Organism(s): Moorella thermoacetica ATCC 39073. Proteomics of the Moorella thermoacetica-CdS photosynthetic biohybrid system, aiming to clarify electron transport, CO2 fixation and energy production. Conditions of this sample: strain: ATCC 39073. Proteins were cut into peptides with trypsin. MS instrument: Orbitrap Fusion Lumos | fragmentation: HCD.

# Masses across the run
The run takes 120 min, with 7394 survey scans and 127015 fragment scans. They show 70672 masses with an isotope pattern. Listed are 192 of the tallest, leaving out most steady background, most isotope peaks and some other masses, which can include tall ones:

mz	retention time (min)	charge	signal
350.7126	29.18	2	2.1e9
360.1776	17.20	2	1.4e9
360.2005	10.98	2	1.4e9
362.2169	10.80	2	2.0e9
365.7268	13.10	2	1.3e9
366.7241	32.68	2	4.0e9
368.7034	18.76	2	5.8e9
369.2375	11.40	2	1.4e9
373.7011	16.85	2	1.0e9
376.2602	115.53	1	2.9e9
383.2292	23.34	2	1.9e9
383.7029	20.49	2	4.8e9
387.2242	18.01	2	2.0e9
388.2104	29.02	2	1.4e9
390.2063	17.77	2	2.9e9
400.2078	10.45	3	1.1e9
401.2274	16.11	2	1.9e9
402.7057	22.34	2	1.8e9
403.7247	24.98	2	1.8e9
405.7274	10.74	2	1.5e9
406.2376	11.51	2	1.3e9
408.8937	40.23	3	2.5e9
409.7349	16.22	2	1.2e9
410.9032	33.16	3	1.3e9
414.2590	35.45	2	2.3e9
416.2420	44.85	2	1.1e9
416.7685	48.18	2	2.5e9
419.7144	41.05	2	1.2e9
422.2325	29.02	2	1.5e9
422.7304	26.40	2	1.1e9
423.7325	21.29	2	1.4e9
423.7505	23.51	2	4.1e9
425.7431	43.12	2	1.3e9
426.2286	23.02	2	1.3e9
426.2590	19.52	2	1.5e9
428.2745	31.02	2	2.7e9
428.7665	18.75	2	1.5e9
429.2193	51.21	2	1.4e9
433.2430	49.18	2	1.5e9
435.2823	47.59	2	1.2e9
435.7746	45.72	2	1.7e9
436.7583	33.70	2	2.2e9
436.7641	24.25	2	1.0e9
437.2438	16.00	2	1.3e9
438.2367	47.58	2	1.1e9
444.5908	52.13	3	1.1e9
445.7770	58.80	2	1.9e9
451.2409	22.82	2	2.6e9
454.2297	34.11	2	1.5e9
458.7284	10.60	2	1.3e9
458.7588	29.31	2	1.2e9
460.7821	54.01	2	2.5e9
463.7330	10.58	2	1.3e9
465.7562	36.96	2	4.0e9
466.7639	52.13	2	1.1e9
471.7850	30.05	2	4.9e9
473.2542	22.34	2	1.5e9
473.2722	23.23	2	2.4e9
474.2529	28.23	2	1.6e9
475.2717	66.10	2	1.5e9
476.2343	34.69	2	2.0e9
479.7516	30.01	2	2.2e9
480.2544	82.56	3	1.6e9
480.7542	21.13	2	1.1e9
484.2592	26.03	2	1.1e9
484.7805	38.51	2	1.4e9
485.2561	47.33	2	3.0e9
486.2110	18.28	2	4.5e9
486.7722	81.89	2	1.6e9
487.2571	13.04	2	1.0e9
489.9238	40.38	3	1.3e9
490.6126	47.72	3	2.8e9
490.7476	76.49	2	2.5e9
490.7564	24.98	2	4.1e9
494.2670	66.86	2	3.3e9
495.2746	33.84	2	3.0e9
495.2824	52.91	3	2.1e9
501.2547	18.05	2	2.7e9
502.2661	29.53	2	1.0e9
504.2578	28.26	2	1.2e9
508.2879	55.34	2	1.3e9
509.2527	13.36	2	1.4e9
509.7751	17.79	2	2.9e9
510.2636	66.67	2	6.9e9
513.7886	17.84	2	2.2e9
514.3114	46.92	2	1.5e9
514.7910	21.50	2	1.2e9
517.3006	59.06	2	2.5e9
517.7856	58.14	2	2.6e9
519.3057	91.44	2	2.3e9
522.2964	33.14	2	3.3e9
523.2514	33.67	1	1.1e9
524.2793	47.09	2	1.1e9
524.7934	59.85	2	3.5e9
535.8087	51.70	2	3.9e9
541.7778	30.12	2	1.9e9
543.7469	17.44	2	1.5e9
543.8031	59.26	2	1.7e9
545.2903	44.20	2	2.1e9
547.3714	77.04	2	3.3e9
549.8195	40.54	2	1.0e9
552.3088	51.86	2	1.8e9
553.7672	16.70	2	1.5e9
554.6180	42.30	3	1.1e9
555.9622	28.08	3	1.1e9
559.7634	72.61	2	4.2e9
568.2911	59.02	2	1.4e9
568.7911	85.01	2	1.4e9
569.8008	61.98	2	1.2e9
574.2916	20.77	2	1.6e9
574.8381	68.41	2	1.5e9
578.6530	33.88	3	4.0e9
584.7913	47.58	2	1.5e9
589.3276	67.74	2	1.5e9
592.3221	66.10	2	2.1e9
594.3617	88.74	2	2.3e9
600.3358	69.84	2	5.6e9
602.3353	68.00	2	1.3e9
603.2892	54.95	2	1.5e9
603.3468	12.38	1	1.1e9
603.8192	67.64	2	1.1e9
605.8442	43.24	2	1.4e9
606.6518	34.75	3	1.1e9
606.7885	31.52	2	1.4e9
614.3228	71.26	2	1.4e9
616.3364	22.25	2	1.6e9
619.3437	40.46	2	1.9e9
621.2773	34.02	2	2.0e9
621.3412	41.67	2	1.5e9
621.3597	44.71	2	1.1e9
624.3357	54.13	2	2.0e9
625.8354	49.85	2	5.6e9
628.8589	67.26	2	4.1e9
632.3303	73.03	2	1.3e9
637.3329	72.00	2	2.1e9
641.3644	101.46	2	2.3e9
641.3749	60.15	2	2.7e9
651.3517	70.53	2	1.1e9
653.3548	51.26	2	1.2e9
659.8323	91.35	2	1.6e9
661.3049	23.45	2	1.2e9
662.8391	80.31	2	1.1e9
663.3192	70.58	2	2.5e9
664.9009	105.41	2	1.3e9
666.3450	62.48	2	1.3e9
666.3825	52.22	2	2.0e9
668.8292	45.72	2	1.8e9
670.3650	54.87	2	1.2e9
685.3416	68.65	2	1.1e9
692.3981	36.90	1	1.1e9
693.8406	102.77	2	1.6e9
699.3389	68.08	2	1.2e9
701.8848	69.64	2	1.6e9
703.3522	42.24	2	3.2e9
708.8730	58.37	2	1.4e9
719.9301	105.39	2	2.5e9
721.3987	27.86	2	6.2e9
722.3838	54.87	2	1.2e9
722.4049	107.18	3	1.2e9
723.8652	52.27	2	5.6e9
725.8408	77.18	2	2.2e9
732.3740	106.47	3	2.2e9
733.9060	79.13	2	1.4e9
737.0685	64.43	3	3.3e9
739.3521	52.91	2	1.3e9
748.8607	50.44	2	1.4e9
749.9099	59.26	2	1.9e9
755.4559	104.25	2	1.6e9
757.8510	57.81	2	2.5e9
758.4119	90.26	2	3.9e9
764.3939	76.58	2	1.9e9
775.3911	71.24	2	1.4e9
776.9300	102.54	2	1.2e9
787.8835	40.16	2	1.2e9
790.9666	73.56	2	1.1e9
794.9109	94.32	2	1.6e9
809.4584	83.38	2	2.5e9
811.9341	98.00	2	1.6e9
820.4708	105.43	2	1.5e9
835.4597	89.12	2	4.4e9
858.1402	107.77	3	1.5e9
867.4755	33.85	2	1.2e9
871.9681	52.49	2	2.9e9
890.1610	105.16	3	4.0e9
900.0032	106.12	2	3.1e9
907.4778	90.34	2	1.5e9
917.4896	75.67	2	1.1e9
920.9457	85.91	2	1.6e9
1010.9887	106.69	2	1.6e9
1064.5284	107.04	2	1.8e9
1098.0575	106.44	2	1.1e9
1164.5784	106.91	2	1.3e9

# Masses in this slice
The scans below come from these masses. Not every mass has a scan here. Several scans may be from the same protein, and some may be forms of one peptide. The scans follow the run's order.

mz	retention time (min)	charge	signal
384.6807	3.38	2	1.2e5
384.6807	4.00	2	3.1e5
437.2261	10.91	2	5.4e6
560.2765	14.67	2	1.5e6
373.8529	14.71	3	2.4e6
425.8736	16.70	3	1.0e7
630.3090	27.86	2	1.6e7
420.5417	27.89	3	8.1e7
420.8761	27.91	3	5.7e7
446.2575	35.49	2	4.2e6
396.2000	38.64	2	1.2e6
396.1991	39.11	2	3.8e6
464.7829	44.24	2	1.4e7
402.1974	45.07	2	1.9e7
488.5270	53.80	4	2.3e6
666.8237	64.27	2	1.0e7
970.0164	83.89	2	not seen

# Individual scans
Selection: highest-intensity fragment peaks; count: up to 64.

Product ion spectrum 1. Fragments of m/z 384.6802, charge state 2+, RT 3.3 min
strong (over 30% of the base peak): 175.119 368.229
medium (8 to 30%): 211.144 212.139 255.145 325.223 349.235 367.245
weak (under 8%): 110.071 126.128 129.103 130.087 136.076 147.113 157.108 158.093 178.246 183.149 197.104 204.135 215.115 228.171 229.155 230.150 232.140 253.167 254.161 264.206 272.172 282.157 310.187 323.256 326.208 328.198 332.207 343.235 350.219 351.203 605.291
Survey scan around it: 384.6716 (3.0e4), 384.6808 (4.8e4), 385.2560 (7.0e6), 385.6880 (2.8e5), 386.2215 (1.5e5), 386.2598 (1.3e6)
ID: YDNATGK 90%
Annotation: 147.113 y1+, 204.135 y2+, 605.291 y6+, 129.103 y1-H2O+, 130.087 y1-NH3+, 136.076 imm. Y

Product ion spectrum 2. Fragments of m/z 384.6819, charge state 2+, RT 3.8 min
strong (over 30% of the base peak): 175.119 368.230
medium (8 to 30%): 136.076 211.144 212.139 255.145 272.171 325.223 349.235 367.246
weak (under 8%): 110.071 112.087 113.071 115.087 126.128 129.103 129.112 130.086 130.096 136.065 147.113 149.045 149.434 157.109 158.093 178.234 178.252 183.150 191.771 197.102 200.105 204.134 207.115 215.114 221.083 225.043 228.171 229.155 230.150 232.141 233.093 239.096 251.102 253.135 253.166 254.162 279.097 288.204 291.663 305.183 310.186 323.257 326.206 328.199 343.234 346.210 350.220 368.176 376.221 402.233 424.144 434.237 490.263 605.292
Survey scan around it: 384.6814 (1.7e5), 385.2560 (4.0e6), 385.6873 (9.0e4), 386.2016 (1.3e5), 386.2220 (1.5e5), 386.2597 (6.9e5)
The same precursor as scan 1 and at about the same time. Shared peaks include that scan's y1+, y2+ and y6+.
ID: YDNATGK 90%
Annotation: 147.113 y1+, 204.134 y2+, 305.183 y3+, 376.221 y4+, 490.263 y5+, 605.292 y6+, 279.097 b2+, 129.103 y1-H2O+, 130.086 y1-NH3+, 251.102 a2+, 136.076 imm. Y

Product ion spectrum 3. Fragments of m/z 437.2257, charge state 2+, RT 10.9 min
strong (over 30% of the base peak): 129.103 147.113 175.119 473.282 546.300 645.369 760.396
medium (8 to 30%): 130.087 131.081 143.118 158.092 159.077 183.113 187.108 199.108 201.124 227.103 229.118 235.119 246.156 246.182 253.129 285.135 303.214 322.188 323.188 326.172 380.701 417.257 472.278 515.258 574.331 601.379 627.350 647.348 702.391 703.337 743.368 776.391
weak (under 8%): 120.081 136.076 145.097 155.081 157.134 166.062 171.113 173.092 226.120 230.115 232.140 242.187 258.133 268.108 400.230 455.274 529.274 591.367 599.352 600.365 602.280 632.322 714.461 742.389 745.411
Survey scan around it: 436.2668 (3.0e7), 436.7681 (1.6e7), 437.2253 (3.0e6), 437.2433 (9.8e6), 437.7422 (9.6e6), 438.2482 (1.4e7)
ID: AVTSPGEGR 75%
Annotation: 175.119 y1+, 232.140 y2+, 515.258 y5+, 258.133 y5++, 703.337 y7+, 171.113 b2+, 158.092 y1-NH3+, 143.118 a2+
Probable second peptide in the scan: IDVENKR (2+), giving 229.118 b2+, 303.214 y2+, 417.257 y3+, 546.300 y4+, 645.369 y5+, 760.396 y6+

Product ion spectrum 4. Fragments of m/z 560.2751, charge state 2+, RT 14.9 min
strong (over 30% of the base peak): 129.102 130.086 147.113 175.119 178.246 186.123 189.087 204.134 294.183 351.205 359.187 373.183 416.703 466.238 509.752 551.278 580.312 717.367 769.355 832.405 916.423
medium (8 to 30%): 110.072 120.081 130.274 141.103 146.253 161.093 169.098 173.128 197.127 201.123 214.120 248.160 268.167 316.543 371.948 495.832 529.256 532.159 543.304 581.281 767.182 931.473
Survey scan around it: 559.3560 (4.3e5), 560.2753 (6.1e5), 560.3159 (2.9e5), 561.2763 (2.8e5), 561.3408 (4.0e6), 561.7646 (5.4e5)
ID: TSVDHGTAFGK 99%
Annotation: 147.113 y1+, 204.134 y2+, 351.205 y3+, 580.312 y6+, 717.367 y7+, 359.187 y7++, 832.405 y8+, 416.703 y8++, 931.473 y9+, 466.238 y9++, 509.752 y10++, 189.087 b2+, 769.355 b8+, 916.423 b9+, 129.102 y1-H2O+, 130.086 y1-NH3+, 186.123 y2-H2O+, 161.093 a2+, 551.278 prec-H2O++, 110.072 imm. H, 120.081 imm. F

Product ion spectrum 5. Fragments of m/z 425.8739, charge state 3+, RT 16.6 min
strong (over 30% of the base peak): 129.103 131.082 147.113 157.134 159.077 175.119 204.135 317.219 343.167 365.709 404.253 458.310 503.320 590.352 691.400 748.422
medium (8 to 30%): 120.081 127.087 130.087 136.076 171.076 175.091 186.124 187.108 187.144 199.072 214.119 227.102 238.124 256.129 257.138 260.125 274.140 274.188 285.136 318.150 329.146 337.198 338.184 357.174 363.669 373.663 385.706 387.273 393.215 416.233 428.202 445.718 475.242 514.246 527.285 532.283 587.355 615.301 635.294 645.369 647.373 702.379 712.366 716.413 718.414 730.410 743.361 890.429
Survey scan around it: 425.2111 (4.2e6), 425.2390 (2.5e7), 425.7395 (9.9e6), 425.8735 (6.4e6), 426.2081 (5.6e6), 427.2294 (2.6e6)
ID: AIHFQGM[Oxidation]HYR 90%
Annotation: 175.119 y1+, 338.184 y2+, 475.242 y3+, 238.124 y3++, 615.301 y5-CH4SO+, 743.361 y6-CH4SO+, 890.429 y7-CH4SO+, 157.134 a2+, 120.081 imm. F, 136.076 imm. Y
Probable second peptide in the scan: TGTSVSLGK (2+), giving 147.113 y1+, 159.077 b2+, 204.135 y2+, 260.125 b3+, 317.219 y3+, 404.253 y4+, 503.320 y5+, 590.352 y6+, 691.400 y7+, 748.422 y8+

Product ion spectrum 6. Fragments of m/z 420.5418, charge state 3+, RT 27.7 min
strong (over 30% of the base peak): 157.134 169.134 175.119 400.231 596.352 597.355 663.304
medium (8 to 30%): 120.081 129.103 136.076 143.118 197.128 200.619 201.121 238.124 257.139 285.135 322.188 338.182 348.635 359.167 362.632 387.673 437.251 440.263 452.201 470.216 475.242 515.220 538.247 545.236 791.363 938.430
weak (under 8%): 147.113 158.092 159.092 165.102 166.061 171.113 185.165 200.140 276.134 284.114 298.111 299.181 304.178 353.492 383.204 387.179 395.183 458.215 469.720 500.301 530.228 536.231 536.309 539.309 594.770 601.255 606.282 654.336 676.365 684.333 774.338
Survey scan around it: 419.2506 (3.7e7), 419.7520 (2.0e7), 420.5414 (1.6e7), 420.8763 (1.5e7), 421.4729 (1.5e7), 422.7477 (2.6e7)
Against scan 5, the neutral mass is about 16.00 Da lighter. The peaks in common include that scan's y1+, y2+, y3+ and y3++.
ID: AIHFQGMHYR 99%
Annotation: 175.119 y1+, 338.182 y2+, 475.242 y3+, 238.124 y3++, 606.282 y4+, 663.304 y5+, 791.363 y6+, 938.430 y7+, 469.720 y7++, 538.247 y8++, 359.167 y8+++, 322.188 b3+, 654.336 b6+, 158.092 y1-NH3+, 458.215 y3-NH3+, 774.338 y6-NH3+, 387.673 y6-NH3++, 304.178 b3-H2O+, 157.134 a2+, 470.216 HFQG internal, 120.081 imm. F, 136.076 imm. Y

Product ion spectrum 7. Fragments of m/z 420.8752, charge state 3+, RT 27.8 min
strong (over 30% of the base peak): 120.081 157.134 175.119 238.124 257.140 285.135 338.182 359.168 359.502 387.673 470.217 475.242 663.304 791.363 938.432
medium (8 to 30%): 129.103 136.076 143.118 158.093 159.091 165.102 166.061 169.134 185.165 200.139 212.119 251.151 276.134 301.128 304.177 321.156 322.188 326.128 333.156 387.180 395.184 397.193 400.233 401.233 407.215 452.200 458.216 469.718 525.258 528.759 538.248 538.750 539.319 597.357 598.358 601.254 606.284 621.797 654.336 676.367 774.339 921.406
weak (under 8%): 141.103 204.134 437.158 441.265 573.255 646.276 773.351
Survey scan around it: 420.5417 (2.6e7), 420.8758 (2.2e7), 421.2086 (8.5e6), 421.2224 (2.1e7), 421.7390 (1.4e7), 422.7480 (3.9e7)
ID: AIHFQGMHYR as its M+1 isotope 99%
Annotation: 175.119 y1+, 338.182 y2+, 475.242 y3+, 238.124 y3++, 606.284 y4+, 663.304 y5+, 791.363 y6+, 938.432 y7+, 469.718 y7++, 538.248 y8++, 359.168 y8+++, 322.188 b3+, 654.336 b6+, 158.093 y1-NH3+, 321.156 y2-NH3+, 458.216 y3-NH3+, 646.276 y5-NH3+, 774.339 y6-NH3+, 387.673 y6-NH3++, 921.406 y7-NH3+, 304.177 b3-H2O+, 157.134 a2+, 251.151 IH internal, 257.140 HF-CO internal, 276.134 FQ internal, 285.135 HF internal, 301.128 HY internal, 326.128 GMH internal, 333.156 FQG internal, 470.217 HFQG internal, 120.081 imm. F, 136.076 imm. Y, 359.502 y8+++ isotope, 538.750 y8++ isotope

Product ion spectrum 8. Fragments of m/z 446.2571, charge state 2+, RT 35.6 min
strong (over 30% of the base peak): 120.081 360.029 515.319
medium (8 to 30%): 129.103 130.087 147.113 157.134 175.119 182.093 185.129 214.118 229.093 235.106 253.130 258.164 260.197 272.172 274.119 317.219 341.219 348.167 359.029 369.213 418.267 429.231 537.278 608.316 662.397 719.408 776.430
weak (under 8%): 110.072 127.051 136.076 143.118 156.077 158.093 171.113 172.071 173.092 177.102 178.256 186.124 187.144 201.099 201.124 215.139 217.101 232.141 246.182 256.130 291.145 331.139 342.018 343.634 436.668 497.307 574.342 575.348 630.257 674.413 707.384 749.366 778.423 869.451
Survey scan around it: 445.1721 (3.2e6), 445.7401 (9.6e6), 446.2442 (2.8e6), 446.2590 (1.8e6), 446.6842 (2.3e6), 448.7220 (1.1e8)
ID: IAVAGLNPH 90%
Annotation: 156.077 y1+, 253.130 y2+, 537.278 y5+, 608.316 y6+, 707.384 y7+, 778.423 y8+, 185.129 b2+, 719.408 b8-NH3+, 157.134 a2+, 110.072 imm. H

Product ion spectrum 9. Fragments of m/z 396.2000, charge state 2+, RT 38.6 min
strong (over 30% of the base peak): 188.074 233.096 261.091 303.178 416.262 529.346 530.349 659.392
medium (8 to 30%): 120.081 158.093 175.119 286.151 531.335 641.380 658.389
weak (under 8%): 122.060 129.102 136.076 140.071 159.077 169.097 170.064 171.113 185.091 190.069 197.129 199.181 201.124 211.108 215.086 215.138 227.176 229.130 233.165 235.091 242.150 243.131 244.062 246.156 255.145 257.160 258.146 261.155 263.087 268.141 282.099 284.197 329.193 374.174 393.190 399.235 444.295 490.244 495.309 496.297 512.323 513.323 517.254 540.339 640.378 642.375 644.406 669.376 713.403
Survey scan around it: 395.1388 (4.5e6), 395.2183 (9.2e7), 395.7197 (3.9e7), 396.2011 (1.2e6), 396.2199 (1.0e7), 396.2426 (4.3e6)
ID: MGISMPR 80%
Annotation: 175.119 y1+, 490.244 y4+, 158.093 y1-NH3+, 255.145 y2-NH3+
Probable second peptide in the scan: MELLGAR (2+), giving 246.156 y2+, 261.091 b2+, 303.178 y3+, 374.174 b3+, 416.262 y4+, 529.346 y5+, 658.389 y6+

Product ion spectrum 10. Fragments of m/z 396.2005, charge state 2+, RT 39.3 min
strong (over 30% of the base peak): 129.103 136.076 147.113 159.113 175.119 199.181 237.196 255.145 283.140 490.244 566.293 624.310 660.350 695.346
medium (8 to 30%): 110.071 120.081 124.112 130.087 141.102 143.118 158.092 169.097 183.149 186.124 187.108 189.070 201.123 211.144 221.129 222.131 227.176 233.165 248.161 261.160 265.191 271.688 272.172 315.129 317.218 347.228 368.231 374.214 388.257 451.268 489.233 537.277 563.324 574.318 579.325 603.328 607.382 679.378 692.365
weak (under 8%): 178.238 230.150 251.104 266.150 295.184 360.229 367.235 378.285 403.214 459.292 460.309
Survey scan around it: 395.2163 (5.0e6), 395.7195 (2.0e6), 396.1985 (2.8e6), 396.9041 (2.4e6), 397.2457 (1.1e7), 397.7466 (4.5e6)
ID: MGISMPR 99%
Annotation: 175.119 y1+, 272.172 y2+, 403.214 y3+, 490.244 y4+, 603.328 y5+, 660.350 y6+, 189.070 b2+, 158.092 y1-NH3+, 255.145 y2-NH3+

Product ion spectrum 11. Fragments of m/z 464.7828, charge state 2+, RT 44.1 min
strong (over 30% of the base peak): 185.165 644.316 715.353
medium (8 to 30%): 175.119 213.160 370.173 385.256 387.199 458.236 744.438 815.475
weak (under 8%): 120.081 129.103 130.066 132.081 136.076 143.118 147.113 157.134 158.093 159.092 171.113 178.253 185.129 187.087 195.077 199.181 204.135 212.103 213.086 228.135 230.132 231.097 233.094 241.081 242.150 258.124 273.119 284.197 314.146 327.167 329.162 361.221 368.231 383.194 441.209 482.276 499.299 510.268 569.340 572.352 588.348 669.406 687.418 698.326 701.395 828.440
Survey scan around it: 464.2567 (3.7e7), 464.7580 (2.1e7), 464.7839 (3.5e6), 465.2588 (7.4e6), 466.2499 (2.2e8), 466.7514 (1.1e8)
ID: IAGVNLSVR 99%
Annotation: 175.119 y1+, 361.221 y3+, 588.348 y5+, 687.418 y6+, 744.438 y7+, 815.475 y8+, 185.129 b2+, 242.150 b3+, 158.093 y1-NH3+, 669.406 y6-H2O+, 157.134 a2+
Probable second peptide in the scan: VIAWAPDR (2+), giving 213.160 b2+, 284.197 b3+, 387.199 y3+, 458.236 y4+, 644.316 y5+, 715.353 y6+, 828.440 y7+

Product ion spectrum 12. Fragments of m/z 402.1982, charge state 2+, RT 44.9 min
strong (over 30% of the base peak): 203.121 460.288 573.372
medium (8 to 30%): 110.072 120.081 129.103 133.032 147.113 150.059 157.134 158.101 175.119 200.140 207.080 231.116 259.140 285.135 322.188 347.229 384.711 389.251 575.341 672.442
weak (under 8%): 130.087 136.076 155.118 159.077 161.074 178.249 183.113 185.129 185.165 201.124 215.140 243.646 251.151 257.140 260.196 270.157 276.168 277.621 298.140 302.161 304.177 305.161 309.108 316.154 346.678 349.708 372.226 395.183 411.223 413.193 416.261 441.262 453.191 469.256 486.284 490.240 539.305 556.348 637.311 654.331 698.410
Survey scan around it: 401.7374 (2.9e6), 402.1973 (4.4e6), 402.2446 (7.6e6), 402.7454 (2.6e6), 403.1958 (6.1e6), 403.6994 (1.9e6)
Compared with scan 6, the neutral mass is about 456.22 Da lighter. Shared peaks include that scan's b3+ and b6+. Shifted by that mass: scan 6's y4+ to 150.059 (y1+ here), y5+ to 207.080 (y2+ here).
ID: AIHFQGM 95%
Annotation: 150.059 y1+, 207.080 y2+, 185.129 b2+, 322.188 b3+, 469.256 b4+, 654.331 b6+, 304.177 b3-H2O+, 637.311 b6-NH3+, 157.134 a2+, 441.262 a4+, 413.193 HFQ internal, 110.072 imm. H, 120.081 imm. F

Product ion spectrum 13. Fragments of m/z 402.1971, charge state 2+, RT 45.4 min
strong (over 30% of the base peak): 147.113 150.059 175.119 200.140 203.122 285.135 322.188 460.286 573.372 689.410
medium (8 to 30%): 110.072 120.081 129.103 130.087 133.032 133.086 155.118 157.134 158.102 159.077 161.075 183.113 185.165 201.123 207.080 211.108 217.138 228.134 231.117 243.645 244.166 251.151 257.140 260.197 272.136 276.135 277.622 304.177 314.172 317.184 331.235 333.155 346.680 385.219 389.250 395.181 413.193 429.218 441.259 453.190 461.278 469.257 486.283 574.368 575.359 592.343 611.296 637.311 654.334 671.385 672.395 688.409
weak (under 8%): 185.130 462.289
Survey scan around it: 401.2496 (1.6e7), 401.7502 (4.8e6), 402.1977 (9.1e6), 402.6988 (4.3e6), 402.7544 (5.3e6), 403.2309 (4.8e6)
The same precursor as scan 12 and at about the same time. Shared peaks include scan 12's b2+, b3+, b4+, b6+, y1+ and y2+.
ID: AIHFQGM 95%
Annotation: 150.059 y1+, 207.080 y2+, 185.130 b2+, 322.188 b3+, 469.257 b4+, 654.334 b6+, 304.177 b3-H2O+, 637.311 b6-NH3+, 157.134 a2+, 441.259 a4+, 333.155 FQG internal, 413.193 HFQ internal, 110.072 imm. H, 120.081 imm. F

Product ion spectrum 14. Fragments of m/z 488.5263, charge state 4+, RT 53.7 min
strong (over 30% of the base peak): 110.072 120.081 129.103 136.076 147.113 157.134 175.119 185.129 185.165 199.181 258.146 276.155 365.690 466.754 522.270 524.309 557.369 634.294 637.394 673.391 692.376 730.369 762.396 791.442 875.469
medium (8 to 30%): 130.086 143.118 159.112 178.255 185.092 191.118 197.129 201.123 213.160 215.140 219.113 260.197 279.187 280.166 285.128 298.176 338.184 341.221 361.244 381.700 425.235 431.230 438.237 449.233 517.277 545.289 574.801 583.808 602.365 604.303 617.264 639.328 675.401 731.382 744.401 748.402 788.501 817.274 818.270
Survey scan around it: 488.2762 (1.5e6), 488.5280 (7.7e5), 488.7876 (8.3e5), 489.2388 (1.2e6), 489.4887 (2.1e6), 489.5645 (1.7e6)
ID: VSHVTTHVAFSQVPSLIK as its M+1 isotope 90%
Annotation: 147.113 y1+, 260.197 y2+, 557.369 y5+, 279.187 y5++, 762.396 b7+, 381.700 b7++, 431.230 b8++, 466.754 b9++, 583.808 b11++, 129.103 y1-H2O+, 130.086 y1-NH3+, 574.801 b11-H2O++, 639.328 b12-NH3++, 159.112 a2+, 280.166 PSL-H2O internal, 298.176 PSL internal, 338.184 HVT internal, 110.072 imm. H, 120.081 imm. F

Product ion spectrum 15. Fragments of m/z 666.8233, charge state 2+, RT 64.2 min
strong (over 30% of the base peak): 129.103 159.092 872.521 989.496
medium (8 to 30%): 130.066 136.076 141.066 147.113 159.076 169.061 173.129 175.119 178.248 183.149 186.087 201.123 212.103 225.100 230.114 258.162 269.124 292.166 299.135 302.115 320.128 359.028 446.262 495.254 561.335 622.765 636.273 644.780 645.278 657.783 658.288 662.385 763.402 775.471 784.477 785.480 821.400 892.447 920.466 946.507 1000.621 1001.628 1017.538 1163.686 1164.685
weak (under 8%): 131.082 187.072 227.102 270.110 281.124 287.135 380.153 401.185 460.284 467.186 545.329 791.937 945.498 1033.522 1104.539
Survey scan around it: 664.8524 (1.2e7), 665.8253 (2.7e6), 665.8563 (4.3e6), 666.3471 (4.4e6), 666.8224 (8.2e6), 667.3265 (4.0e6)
ID: GTANPESMVDALK 90%
Annotation: 147.113 y1+, 446.262 y4+, 545.329 y5+, 763.402 y7+, 892.447 y8+, 989.496 y9+, 495.254 y9++, 159.076 b2+, 230.114 b3+, 129.103 y1-H2O+, 141.066 b2-H2O+, 212.103 b3-H2O+, 131.082 a2+, 269.124 TAN-H2O internal, 287.135 TAN internal

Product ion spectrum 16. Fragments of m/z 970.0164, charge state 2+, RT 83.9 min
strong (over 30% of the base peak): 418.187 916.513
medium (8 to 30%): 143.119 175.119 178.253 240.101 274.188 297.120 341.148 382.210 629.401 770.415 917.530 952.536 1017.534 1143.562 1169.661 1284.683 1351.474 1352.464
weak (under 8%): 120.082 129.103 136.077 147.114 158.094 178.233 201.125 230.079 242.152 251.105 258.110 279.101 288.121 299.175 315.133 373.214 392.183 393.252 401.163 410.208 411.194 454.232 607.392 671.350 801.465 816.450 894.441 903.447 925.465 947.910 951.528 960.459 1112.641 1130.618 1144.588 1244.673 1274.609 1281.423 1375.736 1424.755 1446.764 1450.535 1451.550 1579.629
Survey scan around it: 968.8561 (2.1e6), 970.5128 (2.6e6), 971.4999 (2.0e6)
ID: EQGIQVDGPVPPDTIFVK 99%
Annotation: 147.114 y1+, 393.252 y3+, 607.392 y5+, 916.513 y8+, 1112.641 y10+, 1169.661 y11+, 1284.683 y12+, 258.110 b2+, 315.133 b3+, 129.103 y1-H2O+, 801.465 y7-H2O+, 240.101 b2-H2O+, 297.120 b3-H2O+, 410.208 b4-H2O+, 411.194 b4-NH3+, 299.175 QGI internal, 120.082 imm. F

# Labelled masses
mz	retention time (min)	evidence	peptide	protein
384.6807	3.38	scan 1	YDNATGK	4-hydroxythreonine-4-phosphate dehydrogenase (Q2RKJ4)
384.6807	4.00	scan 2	YDNATGK	4-hydroxythreonine-4-phosphate dehydrogenase (Q2RKJ4)
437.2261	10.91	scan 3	AVTSPGEGR (uncertain)	4-hydroxythreonine-4-phosphate dehydrogenase (Q2RKJ4), if the peptide is right
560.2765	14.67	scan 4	TSVDHGTAFGK	4-hydroxythreonine-4-phosphate dehydrogenase (Q2RKJ4)
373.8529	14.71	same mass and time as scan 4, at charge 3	TSVDHGTAFGK	4-hydroxythreonine-4-phosphate dehydrogenase (Q2RKJ4)
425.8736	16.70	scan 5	AIHFQGM[Oxidation]HYR	purD
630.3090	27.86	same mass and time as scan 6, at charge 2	AIHFQGMHYR	purD
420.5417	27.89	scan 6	AIHFQGMHYR	purD
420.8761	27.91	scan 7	AIHFQGMHYR as its M+1 isotope	purD
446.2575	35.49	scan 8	IAVAGLNPH	4-hydroxythreonine-4-phosphate dehydrogenase (Q2RKJ4)
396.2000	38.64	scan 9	MGISMPR (uncertain)	4-hydroxythreonine-4-phosphate dehydrogenase (Q2RKJ4), if the peptide is right
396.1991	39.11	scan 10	MGISMPR	4-hydroxythreonine-4-phosphate dehydrogenase (Q2RKJ4)
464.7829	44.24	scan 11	IAGVNLSVR	4-hydroxythreonine-4-phosphate dehydrogenase (Q2RKJ4)
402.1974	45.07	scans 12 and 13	AIHFQGM	purD
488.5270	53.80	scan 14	VSHVTTHVAFSQVPSLIK as its M+1 isotope	4-hydroxythreonine-4-phosphate dehydrogenase (Q2RKJ4)
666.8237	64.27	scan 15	GTANPESMVDALK	4-hydroxythreonine-4-phosphate dehydrogenase (Q2RKJ4)
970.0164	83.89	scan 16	EQGIQVDGPVPPDTIFVK	4-hydroxythreonine-4-phosphate dehydrogenase (Q2RKJ4)

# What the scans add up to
- Scans 1, 2, 4, 8, 10, 11, 14, 15 and 16: 8 peptides of 4-hydroxythreonine-4-phosphate dehydrogenase (Moth_0727, Q2RKJ4). These scans cover residues 51-59, 163-180, 198-213, 237-254, 282-288, 306-316 and 320-332 of its 340 residues. Scans 3 and 9 may belong here too.
- Scans 5, 6, 7, 12 and 13: 2 peptides of Phosphoribosylamine--glycine ligase (purD, Q2RGV0). These scans cover residues 401-410 of its 421 residues.